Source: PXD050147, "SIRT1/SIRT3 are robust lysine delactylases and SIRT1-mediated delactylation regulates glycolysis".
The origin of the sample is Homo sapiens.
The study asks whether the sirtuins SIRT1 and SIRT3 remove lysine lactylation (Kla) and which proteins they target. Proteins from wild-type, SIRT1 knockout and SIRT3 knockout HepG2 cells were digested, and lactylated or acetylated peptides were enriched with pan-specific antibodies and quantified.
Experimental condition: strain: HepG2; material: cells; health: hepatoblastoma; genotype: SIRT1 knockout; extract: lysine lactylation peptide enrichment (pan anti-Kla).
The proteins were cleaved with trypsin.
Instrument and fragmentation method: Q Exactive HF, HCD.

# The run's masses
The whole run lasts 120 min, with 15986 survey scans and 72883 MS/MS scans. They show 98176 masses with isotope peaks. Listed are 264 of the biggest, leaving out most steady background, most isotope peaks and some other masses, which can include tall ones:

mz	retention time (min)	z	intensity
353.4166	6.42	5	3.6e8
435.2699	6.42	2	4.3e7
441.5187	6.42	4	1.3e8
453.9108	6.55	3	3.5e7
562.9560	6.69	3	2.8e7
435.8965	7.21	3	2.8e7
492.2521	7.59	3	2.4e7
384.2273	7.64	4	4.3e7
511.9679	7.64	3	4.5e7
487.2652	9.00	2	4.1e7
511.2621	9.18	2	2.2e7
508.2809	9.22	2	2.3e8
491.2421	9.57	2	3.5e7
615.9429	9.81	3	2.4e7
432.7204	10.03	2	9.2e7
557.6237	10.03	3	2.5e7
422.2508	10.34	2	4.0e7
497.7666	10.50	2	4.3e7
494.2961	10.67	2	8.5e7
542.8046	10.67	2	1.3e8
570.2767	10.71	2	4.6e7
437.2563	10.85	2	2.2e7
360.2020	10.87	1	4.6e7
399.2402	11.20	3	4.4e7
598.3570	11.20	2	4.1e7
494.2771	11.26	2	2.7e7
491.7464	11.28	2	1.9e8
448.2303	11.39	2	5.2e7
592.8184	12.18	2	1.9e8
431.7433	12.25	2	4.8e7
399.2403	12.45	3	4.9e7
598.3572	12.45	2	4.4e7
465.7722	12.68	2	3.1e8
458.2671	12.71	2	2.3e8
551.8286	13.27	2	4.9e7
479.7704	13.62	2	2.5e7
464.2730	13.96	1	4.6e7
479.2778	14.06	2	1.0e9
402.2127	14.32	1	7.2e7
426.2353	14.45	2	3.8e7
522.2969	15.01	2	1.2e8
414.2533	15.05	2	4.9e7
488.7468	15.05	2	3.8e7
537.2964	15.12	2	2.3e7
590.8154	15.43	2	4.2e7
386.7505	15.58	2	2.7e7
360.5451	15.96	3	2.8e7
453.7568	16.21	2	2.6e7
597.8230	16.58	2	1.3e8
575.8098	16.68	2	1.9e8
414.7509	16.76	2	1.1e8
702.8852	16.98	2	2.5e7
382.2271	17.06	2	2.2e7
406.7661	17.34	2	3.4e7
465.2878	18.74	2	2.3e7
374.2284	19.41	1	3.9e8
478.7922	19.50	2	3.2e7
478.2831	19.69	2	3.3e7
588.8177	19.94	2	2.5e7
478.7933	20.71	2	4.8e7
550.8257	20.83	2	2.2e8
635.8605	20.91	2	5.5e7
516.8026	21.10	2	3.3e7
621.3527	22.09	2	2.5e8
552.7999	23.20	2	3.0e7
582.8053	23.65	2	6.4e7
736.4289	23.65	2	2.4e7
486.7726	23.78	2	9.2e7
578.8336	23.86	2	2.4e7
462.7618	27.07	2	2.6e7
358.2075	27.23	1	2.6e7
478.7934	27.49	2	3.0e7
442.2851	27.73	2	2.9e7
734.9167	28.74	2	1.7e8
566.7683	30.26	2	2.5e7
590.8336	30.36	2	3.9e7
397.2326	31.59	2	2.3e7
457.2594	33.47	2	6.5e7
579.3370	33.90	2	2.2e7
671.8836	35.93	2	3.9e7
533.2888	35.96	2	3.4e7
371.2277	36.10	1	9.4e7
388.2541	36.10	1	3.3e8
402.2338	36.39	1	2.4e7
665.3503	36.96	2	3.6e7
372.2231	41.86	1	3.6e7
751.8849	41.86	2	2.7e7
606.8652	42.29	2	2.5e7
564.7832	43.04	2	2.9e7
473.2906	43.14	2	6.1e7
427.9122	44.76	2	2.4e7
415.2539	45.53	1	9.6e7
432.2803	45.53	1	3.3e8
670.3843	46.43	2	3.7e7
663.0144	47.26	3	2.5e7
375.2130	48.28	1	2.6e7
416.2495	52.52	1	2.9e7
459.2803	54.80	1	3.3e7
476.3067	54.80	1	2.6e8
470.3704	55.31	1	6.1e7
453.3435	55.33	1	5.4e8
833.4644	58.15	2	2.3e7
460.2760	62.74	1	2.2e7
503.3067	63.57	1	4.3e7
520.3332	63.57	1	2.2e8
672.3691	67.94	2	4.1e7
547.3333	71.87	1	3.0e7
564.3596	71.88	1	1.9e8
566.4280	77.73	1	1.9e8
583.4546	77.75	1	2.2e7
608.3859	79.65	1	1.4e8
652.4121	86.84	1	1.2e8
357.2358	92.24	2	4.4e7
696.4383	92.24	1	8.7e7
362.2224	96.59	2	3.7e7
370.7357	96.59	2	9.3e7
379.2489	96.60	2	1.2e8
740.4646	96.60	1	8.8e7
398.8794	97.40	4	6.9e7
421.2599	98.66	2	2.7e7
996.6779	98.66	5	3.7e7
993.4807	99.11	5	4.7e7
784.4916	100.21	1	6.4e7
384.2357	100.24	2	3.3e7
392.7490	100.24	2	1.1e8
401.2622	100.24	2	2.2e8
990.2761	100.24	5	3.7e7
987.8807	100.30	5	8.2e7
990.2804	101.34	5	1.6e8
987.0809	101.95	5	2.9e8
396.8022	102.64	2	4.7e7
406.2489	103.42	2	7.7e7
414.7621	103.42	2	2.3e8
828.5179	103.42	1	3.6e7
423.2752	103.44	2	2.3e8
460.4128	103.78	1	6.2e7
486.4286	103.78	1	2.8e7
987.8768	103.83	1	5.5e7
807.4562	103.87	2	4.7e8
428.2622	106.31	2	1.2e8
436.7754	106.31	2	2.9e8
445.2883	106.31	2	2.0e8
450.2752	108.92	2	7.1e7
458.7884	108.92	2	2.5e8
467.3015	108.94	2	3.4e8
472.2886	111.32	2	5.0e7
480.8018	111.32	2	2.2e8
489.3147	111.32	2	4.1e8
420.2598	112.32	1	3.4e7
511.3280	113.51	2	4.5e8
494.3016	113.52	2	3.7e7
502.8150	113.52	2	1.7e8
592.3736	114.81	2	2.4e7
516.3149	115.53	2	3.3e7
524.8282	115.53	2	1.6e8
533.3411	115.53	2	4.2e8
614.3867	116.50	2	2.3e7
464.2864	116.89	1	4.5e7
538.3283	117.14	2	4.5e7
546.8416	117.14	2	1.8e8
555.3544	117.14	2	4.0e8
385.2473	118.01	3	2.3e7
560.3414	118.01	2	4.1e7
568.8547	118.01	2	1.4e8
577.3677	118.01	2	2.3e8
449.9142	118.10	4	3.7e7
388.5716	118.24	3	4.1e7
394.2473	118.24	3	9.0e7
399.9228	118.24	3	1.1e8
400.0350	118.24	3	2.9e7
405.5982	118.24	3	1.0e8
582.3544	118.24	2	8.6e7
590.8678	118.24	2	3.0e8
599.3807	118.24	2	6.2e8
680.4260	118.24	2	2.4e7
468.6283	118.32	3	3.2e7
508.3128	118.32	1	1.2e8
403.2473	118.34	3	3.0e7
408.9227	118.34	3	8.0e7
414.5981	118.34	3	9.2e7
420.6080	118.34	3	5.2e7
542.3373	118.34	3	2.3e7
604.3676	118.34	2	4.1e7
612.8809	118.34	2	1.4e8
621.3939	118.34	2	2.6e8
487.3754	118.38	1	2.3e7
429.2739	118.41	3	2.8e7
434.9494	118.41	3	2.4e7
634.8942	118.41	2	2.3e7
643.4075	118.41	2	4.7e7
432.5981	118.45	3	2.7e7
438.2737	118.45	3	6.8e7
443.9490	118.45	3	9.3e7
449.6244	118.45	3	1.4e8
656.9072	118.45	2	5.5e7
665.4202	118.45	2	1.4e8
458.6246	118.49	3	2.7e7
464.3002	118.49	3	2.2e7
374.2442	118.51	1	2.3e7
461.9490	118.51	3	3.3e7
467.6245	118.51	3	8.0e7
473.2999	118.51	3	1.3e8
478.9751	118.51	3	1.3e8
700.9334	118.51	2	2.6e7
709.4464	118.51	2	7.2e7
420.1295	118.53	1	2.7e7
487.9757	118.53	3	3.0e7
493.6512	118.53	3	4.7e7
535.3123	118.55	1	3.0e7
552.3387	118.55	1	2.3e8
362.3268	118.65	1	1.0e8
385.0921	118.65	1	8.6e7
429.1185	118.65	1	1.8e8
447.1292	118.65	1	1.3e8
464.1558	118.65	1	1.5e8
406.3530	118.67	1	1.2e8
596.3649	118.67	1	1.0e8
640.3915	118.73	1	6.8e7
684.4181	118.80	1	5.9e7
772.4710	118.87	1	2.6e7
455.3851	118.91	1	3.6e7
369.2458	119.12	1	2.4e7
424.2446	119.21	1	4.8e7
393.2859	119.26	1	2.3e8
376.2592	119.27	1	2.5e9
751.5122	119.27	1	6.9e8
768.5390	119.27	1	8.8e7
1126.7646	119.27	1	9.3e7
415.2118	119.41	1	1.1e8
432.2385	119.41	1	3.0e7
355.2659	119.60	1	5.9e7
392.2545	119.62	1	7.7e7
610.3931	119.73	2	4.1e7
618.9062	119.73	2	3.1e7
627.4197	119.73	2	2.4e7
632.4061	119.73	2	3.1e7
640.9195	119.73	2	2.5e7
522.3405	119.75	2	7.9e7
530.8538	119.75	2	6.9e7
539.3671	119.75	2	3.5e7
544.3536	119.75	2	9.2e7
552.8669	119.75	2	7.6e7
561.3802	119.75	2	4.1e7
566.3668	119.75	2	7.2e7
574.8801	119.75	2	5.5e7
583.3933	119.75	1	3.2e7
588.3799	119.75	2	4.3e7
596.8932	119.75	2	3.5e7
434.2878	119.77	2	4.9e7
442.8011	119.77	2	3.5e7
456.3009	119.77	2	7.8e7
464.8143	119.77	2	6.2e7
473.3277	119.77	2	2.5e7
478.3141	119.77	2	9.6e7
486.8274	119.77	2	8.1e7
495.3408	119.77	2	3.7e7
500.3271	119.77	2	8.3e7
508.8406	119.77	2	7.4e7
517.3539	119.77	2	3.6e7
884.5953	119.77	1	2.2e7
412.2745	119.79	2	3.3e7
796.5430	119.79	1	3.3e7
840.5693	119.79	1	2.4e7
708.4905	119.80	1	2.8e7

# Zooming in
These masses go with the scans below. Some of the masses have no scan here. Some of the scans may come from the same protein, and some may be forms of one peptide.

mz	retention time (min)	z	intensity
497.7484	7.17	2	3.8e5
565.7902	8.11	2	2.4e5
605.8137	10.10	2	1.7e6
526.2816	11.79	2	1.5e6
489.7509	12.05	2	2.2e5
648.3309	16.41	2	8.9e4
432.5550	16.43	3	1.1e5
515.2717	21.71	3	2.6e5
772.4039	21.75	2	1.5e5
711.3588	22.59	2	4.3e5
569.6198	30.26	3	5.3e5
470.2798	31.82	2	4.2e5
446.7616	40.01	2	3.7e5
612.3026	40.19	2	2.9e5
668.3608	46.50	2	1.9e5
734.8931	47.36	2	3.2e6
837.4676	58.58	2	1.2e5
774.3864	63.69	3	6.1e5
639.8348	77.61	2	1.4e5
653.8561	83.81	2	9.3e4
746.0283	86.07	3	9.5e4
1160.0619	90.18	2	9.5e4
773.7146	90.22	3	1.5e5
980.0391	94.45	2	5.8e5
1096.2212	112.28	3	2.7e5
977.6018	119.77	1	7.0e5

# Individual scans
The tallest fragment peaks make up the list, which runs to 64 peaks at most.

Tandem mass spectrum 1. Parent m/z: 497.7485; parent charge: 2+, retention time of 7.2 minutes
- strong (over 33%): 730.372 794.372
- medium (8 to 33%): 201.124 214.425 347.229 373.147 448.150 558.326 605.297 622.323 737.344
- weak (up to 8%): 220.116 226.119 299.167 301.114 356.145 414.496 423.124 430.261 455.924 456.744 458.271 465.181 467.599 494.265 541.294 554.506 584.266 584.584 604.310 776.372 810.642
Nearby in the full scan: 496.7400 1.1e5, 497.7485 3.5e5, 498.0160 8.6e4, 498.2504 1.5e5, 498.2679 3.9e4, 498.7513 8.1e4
What it could be:
1. TVGDQM[Oxidation]K[Lactyl]K, leaning
Protein: Pre-mRNA-processing factor 6 (PRPF6, O94906), if the peptide is right
Fragment assignments: y2 (347.229); y3 (494.265); y4 (622.323); y5 (737.344); y6 (794.372); b2 (201.124); y4-CH4SO (558.326); y4-H2O (604.310); y4-NH3 (605.297); y6-CH4SO (730.372); b6-CH4SO (584.266); internal-GDQ (301.114); internal-GDQM[Oxidation] (448.150)

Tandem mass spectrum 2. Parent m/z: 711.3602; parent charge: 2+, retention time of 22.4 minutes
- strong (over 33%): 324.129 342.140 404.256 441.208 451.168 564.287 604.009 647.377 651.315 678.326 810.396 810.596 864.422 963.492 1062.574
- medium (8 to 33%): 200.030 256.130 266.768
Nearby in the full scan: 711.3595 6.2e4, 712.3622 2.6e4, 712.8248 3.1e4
What it could be:
1. ANSSVVSVNC[Carbamidomethyl]K[Lactyl]GK, fairly confident
Protein: Protein O-GlcNAcase (OGA, O60502)
Fragment assignments: y3 (404.256); y4 (564.287); y5 (678.326); y7 (864.422); y8 (963.492); y9 (1062.574); b4-H2O (342.140); b5-H2O (441.208)

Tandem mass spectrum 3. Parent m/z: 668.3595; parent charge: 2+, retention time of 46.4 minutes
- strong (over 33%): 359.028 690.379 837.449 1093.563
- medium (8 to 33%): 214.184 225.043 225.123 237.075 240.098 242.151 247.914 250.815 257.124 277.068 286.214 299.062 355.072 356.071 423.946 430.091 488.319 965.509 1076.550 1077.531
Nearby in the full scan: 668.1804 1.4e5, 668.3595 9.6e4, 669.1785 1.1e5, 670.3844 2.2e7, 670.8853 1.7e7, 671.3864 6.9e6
What it could be:
1. IQQQFSDLK[Lactyl]R via the M+1 peak, fairly confident
Protein: Pre-mRNA-processing factor 6 (PRPF6, O94906)
Fragment assignments: y3 (488.319); y5 (690.379); y6 (837.449); y7 (965.509); y8 (1093.563); b2 (242.151); y8-NH3 (1076.550); b2-NH3 (225.123); internal-QQ (257.124)

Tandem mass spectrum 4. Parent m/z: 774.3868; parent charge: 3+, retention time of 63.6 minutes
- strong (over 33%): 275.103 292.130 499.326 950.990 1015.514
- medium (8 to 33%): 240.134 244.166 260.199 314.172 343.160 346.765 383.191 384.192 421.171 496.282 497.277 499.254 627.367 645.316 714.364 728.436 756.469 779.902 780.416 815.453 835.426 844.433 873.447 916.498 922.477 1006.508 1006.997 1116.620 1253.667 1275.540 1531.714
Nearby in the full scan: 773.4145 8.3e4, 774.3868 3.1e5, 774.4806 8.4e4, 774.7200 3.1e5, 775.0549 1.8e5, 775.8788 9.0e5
What it could be:
1. YQEGGVESAFHK[Lactyl]TSTGAPAAIK, fairly confident
Protein: Macrophage-capping protein (CAPG, P40121)
Fragment assignments: y2 (260.199); y5 (499.326); y8 (728.436); y9 (815.453); y10 (916.498); y11 (1116.620); y12 (1253.667); y15^2 (779.902); y16^2 (844.433); y18^2 (922.477); y19^2 (950.990); y20^2 (1015.514); b2 (292.130); b3 (421.171); y16-H2O^2 (835.426); y20-H2O^2 (1006.508); y20-NH3^2 (1006.997); b2-NH3 (275.103); internal-APA (240.134); internal-EGGV (343.160)

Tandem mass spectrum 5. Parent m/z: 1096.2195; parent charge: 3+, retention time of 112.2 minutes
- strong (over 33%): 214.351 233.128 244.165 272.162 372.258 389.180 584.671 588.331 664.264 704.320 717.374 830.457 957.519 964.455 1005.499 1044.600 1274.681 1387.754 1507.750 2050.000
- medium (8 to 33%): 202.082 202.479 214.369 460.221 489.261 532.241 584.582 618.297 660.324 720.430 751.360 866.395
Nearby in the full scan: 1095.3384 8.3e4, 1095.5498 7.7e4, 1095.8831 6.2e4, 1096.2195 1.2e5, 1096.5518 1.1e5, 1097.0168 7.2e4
What it could be:
1. K[Lactyl]APGFGGFGSSAVSGGSTAAMITETIIETDKPK via the M+2 peak, tentative
Protein: Coatomer subunit delta (ARCN1, P48444), if the peptide is right
Fragment assignments: y2 (244.165); y3 (372.258); y5 (588.331); y6 (717.374); y7 (830.457); y9 (1044.600); y11 (1274.681); y12 (1387.754); y20 (2050.000); b2 (272.162); b13^2 (618.297); internal-SGG (202.082)

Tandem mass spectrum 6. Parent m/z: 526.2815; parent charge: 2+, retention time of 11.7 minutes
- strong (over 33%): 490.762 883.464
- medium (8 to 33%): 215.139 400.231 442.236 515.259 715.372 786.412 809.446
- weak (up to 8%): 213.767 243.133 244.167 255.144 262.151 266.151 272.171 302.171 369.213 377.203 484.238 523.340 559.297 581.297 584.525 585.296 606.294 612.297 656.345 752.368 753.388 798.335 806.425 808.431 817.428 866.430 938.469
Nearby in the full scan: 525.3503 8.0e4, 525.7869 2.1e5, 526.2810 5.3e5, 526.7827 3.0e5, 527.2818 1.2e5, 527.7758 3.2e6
What it could be:
1. APPAK[Lactyl]DGAPR, fairly confident
Protein: RNA polymerase-associated protein RTF1 homolog (RTF1, Q92541)
Fragment assignments: y2 (272.171); y4 (400.231); y5 (515.259); y6 (715.372); y7 (786.412); y8 (883.464); y8^2 (442.236); y9^2 (490.762); b3 (266.151); y2-NH3 (255.144); y8-NH3 (866.430); internal-PAK[Lactyl] (369.213); internal-PAK[Lactyl]D (484.238); internal-PPAK[Lactyl]D (581.297); internal-PAK[Lactyl]DGA (612.297)

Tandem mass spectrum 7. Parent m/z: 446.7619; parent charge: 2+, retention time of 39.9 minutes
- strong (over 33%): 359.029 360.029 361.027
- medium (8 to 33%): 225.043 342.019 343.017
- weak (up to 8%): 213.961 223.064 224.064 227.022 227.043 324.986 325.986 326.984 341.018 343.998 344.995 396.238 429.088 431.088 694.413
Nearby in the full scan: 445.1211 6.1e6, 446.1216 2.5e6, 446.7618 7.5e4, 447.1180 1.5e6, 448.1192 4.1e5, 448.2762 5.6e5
What it could be:
1. TPSFLK[Lactyl]K, doubtful
2. TPSFLKK[Lactyl], doubtful
Protein: Alpha-adducin (ADD1, P35611) (or a close relative), if the peptide is right
Fragment assignments (best match): y5 (694.413); y6^2 (396.238)

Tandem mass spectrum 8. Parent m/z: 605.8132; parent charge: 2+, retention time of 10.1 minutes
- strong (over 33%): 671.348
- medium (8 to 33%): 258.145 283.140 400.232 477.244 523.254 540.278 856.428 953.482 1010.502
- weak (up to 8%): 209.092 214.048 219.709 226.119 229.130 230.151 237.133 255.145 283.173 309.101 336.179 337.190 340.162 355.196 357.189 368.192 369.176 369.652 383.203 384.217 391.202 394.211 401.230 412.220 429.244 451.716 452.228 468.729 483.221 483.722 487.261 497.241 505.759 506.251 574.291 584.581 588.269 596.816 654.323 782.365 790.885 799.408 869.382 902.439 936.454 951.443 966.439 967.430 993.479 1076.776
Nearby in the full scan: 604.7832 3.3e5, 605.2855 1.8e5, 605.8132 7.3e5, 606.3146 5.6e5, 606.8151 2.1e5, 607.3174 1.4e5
What it could be:
1. K[Lactyl]GPGQPSSPQR, fairly confident
Protein: CD2 antigen cytoplasmic tail-binding protein 2 (CD2BP2, O95400)
Fragment assignments: y3 (400.232); y4 (487.261); y5 (574.291); y6 (671.348); y6^2 (336.179); y7 (799.408); y8 (856.428); y9 (953.482); y9^2 (477.244); y10 (1010.502); y10^2 (505.759); b2 (258.145); b3 (355.196); b4 (412.220); b5 (540.278); y3-NH3 (383.203); y6-NH3 (654.323); y7-H2O^2 (391.202); y9-NH3 (936.454); y9-NH3^2 (468.729); y10-NH3 (993.479); y10-NH3^2 (497.241); b3-H2O (337.190); b4-H2O (394.211); b5-NH3 (523.254); a2 (230.151); internal-QP (226.119); internal-PGQ (283.140); internal-GPGQ (340.162); internal-PSSP (369.176)

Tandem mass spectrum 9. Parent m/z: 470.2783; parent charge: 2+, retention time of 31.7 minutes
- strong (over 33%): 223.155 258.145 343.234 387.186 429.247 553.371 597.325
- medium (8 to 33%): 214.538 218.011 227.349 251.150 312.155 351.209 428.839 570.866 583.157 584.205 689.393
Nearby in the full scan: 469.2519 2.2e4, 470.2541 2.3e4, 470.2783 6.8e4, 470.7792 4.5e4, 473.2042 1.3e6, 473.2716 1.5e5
What it could be:
1. K[Lactyl]GEPLPVK, doubtful
Protein: Nuclear receptor coactivator 7 (NCOA7, Q8NI08), if the peptide is right
Fragment assignments: y3 (343.234); y5 (553.371); b2 (258.145); b3 (387.186); b5 (597.325)

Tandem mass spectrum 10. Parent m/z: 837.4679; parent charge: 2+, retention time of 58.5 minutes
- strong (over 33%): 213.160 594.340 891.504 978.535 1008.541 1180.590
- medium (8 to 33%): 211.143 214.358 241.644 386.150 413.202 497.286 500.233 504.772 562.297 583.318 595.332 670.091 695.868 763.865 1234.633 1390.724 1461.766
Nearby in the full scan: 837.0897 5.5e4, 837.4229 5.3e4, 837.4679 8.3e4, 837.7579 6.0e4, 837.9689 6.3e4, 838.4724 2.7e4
What it could be:
1. IVAPISDSPK[Lactyl]PPPQR, leaning
Protein: 6-phosphogluconolactonase (PGLS, O95336), if the peptide is right
Fragment assignments: y4 (497.286); y5 (594.340); y7 (891.504); y8 (978.535); y10 (1180.590); y12 (1390.724); y12^2 (695.868); y13 (1461.766); b2 (213.160); internal-PI (211.143); internal-PISD (413.202); internal-DSPK[Lactyl] (500.233)

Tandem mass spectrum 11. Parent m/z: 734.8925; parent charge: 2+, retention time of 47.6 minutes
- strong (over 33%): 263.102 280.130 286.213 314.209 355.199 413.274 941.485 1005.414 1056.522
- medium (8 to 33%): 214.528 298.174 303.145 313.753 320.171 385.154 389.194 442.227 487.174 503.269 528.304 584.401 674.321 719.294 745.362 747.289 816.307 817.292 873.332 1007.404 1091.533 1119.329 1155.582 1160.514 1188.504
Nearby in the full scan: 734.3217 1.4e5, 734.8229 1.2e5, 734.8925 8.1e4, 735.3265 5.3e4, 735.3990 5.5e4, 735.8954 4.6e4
What it could be:
1. K[Lactyl]LVDPVAGSGGPGSR, tentative
Protein: CD2 antigen cytoplasmic tail-binding protein 2 (CD2BP2, O95400), if the peptide is right
Fragment assignments: y8 (674.321); y9 (745.362); y11 (941.485); y12 (1056.522); y13 (1155.582); b2 (314.209); b3 (413.274); b4 (528.304); a2 (286.213)

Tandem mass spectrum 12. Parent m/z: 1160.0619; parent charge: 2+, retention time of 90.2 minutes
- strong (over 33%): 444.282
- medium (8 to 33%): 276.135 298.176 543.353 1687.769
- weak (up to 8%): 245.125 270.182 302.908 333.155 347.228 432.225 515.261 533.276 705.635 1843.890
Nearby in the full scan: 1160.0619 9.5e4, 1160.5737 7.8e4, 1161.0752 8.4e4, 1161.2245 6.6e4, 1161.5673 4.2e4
What it could be:
1. VTFQGVGDEEDEDEIIVPK[Lactyl]K, tentative
Protein: CD2 antigen cytoplasmic tail-binding protein 2 (CD2BP2, O95400), if the peptide is right
Fragment assignments: y2 (347.228); y3 (444.282); y4 (543.353); y14 (1687.769); y16 (1843.890); b5 (533.276); b5-H2O (515.261); internal-PK[Lactyl]-CO (270.182); internal-FQ (276.135); internal-PK[Lactyl] (298.176); internal-FQG (333.155); internal-FQGV (432.225)

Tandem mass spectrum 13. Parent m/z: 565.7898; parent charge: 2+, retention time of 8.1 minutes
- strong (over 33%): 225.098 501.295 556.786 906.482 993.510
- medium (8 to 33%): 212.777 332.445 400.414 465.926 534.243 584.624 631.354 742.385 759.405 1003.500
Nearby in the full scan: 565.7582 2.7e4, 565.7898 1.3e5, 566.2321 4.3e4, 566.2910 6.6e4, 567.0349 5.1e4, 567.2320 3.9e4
What it could be:
1. HSFQK[Lactyl]QQR, fairly confident
Protein: Alpha-adducin (ADD1, P35611)
Fragment assignments: y4 (631.354); y5 (759.405); y6 (906.482); y7 (993.510); b2 (225.098); y5-NH3 (742.385); precursor-H2O^2 (556.786)

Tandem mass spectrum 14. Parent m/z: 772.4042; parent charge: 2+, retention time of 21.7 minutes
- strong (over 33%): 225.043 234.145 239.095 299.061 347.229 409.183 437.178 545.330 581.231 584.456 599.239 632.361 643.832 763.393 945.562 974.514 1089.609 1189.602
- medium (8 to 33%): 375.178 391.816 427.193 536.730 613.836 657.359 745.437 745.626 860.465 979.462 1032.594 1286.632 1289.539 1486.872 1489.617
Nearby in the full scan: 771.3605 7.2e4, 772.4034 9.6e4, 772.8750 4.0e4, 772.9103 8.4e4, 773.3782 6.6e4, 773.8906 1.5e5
What it could be:
1. ETSHGSPTVTK[Lactyl]LSK, fairly confident
Protein: Nuclear receptor coactivator 7 (NCOA7, Q8NI08)
Fragment assignments: y2 (234.145); y3 (347.229); y8 (945.562); y9 (1032.594); y10 (1089.609); y11^2 (613.836); y12^2 (657.359); b6 (599.239); b4-H2O (437.178); b6-H2O (581.231); b10-H2O (979.462); precursor-H2O^2 (763.393)

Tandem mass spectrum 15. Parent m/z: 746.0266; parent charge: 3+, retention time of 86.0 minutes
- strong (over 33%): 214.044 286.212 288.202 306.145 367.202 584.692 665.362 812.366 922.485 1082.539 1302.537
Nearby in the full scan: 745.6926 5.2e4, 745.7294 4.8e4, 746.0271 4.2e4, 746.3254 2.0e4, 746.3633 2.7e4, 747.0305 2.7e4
What it could be:
1. TGFLK[Lactyl]WKPDYDSAASEYGK via the M+1 peak, doubtful
2. TGFLKWK[Lactyl]PDYDSAASEYGK via the M+1 peak, doubtful
Protein: Gamma-soluble NSF attachment protein (NAPG, Q99747), if the peptide is right
Fragment assignments (best match): y3 (367.202); y8 (812.366); y12 (1302.537); b3 (306.145)

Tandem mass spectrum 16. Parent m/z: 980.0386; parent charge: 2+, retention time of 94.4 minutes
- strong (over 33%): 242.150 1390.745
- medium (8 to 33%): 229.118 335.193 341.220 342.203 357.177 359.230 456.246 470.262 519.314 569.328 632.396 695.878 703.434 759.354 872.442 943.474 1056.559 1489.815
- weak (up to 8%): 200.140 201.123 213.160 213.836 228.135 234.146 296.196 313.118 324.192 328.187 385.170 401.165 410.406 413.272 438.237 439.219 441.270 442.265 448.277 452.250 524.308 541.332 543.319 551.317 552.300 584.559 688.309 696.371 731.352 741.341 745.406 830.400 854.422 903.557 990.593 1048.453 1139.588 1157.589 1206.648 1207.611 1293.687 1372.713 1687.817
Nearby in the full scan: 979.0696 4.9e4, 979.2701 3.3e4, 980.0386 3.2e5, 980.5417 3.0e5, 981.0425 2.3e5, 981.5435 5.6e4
What it could be:
1. IDLQVPSSESK[Lactyl]ALAITSK, fairly confident
Protein: RNA polymerase-associated protein RTF1 homolog (RTF1, Q92541)
Fragment assignments: y2 (234.146); y3 (335.193); y4 (448.277); y5 (519.314); y6 (632.396); y7 (703.434); y8 (903.557); y9 (990.593); y11 (1206.648); y12 (1293.687); y13 (1390.745); y13^2 (695.878); y14 (1489.815); y14^2 (745.406); b2 (229.118); b3 (342.203); b4 (470.262); b5 (569.328); y13-H2O (1372.713); b3-H2O (324.192); b4-H2O (452.250); b5-H2O (551.317); b5-NH3 (552.300); a2 (201.123); a4 (442.265); a5 (541.332); internal-QV-CO (200.140); internal-QV (228.135); internal-LQ (242.150); internal-LQV (341.220); internal-DLQ (357.177); internal-PSSE (401.165); internal-DLQV (456.246)

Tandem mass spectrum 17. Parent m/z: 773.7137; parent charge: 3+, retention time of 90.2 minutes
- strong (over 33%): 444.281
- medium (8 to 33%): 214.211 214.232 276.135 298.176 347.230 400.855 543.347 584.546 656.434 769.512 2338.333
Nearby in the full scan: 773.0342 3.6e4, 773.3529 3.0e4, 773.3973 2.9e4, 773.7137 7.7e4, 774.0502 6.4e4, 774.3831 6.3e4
What it could be:
1. VTFQGVGDEEDEDEIIVPK[Lactyl]K, tentative
Protein: CD2 antigen cytoplasmic tail-binding protein 2 (CD2BP2, O95400), if the peptide is right
Fragment assignments: y2 (347.230); y3 (444.281); y4 (543.347); y5 (656.434); y6 (769.512); internal-FQ (276.135); internal-PK[Lactyl] (298.176)

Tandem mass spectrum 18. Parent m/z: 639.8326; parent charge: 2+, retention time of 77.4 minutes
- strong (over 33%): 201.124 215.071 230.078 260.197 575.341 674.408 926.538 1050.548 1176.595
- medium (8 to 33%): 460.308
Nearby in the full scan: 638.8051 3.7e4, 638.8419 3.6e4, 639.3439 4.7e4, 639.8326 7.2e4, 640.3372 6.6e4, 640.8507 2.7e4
What it could be:
1. EVDNFVDK[Lactyl]LK, leaning
Protein: Coatomer subunit delta (ARCN1, P48444), if the peptide is right
Fragment assignments: y2 (260.197); y3 (460.308); y4 (575.341); y5 (674.408); y8 (1050.548); a2 (201.124); internal-DN (230.078)

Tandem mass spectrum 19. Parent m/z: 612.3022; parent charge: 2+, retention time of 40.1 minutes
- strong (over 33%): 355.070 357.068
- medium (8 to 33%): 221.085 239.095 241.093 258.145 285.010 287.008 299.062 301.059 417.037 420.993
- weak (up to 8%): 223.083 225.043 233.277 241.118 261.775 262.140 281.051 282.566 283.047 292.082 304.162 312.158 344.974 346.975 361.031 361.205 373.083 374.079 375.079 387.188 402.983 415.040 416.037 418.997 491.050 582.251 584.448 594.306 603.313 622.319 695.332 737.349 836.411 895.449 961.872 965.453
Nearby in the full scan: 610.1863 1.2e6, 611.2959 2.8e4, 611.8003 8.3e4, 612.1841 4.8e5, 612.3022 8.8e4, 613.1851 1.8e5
What it could be:
1. GK[Lactyl]EVDNFVDK via the M+1 peak, tentative
Protein: Coatomer subunit delta (ARCN1, P48444), if the peptide is right
Fragment assignments: y2 (262.140); y3 (361.205); y5 (622.319); y6 (737.349); y7 (836.411); y8 (965.453); b2 (258.145); b3 (387.188); b2-NH3 (241.118)

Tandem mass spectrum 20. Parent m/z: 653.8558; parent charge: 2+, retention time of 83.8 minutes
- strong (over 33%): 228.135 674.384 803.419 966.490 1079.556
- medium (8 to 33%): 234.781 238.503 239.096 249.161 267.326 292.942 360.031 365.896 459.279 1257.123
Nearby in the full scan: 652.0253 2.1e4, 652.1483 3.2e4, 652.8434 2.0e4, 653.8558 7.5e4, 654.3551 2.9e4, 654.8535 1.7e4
What it could be:
1. LNLYELK[Lactyl]EGR, tentative
Protein: Proteasome subunit beta type-3 (PSMB3, P49720), if the peptide is right
Fragment assignments: y5 (674.384); y6 (803.419); y7 (966.490); y8 (1079.556); b2 (228.135)

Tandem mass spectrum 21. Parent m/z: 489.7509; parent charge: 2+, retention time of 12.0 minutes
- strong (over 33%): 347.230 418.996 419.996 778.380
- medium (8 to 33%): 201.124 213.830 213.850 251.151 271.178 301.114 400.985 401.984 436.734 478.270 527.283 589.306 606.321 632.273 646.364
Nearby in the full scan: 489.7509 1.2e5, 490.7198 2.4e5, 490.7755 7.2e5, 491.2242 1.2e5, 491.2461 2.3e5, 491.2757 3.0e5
What it could be:
1. TVGDQMK[Lactyl]K, leaning
Protein: Pre-mRNA-processing factor 6 (PRPF6, O94906), if the peptide is right
Fragment assignments: y2 (347.230); y3 (478.270); y6 (778.380); b2 (201.124); b6 (632.273); y4-NH3 (589.306); internal-GDQ (301.114)

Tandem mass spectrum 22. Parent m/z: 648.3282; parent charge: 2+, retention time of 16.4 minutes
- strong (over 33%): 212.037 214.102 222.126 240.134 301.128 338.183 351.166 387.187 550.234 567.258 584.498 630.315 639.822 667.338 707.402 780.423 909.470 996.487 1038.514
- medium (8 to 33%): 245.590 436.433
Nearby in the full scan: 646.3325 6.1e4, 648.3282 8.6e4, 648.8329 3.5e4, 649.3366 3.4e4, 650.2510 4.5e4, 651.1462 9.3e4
What it could be:
1. EKEEIEK[Lactyl]YR, fairly confident
Protein: Pre-mRNA-processing factor 6 (PRPF6, O94906)
Fragment assignments: y2 (338.183); y4 (667.338); y5 (780.423); y6 (909.470); y7 (1038.514); b3 (387.187); b2-H2O (240.134); precursor-NH3^2 (639.822)

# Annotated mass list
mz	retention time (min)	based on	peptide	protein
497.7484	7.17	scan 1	TVGDQM[Oxidation]K[Lactyl]K (uncertain)	PRPF6, if the peptide is right
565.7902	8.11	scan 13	HSFQK[Lactyl]QQR	ADD1
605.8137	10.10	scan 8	K[Lactyl]GPGQPSSPQR	CD2BP2
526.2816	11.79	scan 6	APPAK[Lactyl]DGAPR	RTF1
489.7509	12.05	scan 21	TVGDQMK[Lactyl]K (uncertain)	PRPF6, if the peptide is right
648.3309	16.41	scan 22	EKEEIEK[Lactyl]YR	PRPF6
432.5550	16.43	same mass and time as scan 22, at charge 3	EKEEIEK[Lactyl]YR	PRPF6
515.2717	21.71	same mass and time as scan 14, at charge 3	ETSHGSPTVTK[Lactyl]LSK	NCOA7
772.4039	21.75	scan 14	ETSHGSPTVTK[Lactyl]LSK	NCOA7
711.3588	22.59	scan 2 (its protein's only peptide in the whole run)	ANSSVVSVNC[Carbamidomethyl]K[Lactyl]GK	OGA (rests on one peptide)
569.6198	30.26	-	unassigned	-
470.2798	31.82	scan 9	K[Lactyl]GEPLPVK (only a guess)	NCOA7, if the peptide is right
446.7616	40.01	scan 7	TPSFLK[Lactyl]K (only a guess)	ADD1 (or a close relative), if the peptide is right
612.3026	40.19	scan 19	GK[Lactyl]EVDNFVDK via the M+1 peak (only a guess)	ARCN1, if the peptide is right
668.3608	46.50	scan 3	IQQQFSDLK[Lactyl]R via the M+1 peak	PRPF6
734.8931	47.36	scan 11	K[Lactyl]LVDPVAGSGGPGSR (only a guess)	CD2BP2, if the peptide is right
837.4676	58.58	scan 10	IVAPISDSPK[Lactyl]PPPQR (uncertain)	PGLS, if the peptide is right
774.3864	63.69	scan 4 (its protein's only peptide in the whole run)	YQEGGVESAFHK[Lactyl]TSTGAPAAIK	CAPG (rests on one peptide)
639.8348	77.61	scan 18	EVDNFVDK[Lactyl]LK (uncertain)	ARCN1, if the peptide is right
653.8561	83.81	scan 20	LNLYELK[Lactyl]EGR (only a guess)	PSMB3, if the peptide is right
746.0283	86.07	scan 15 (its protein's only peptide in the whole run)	TGFLK[Lactyl]WKPDYDSAASEYGK via the M+1 peak (only a guess)	NAPG, if the peptide is right (rests on one peptide)
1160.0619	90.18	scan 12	VTFQGVGDEEDEDEIIVPK[Lactyl]K (only a guess)	CD2BP2, if the peptide is right
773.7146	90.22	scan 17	VTFQGVGDEEDEDEIIVPK[Lactyl]K (only a guess)	CD2BP2, if the peptide is right
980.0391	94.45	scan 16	IDLQVPSSESK[Lactyl]ALAITSK	RTF1
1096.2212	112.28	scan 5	K[Lactyl]APGFGGFGSSAVSGGSTAAMITETIIETDKPK via the M+2 peak (only a guess)	ARCN1, if the peptide is right
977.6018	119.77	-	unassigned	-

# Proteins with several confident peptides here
- Scans 3 and 22: 2 peptides of Pre-mRNA-processing factor 6 (PRPF6, O94906). These scans cover residues 124-132 and 138-147 of its 941 residues. Scans 1 and 21 may belong here too.
- Scans 6 and 16: 2 peptides of RNA polymerase-associated protein RTF1 homolog (RTF1, Q92541). These scans cover residues 668-695 of its 710 residues.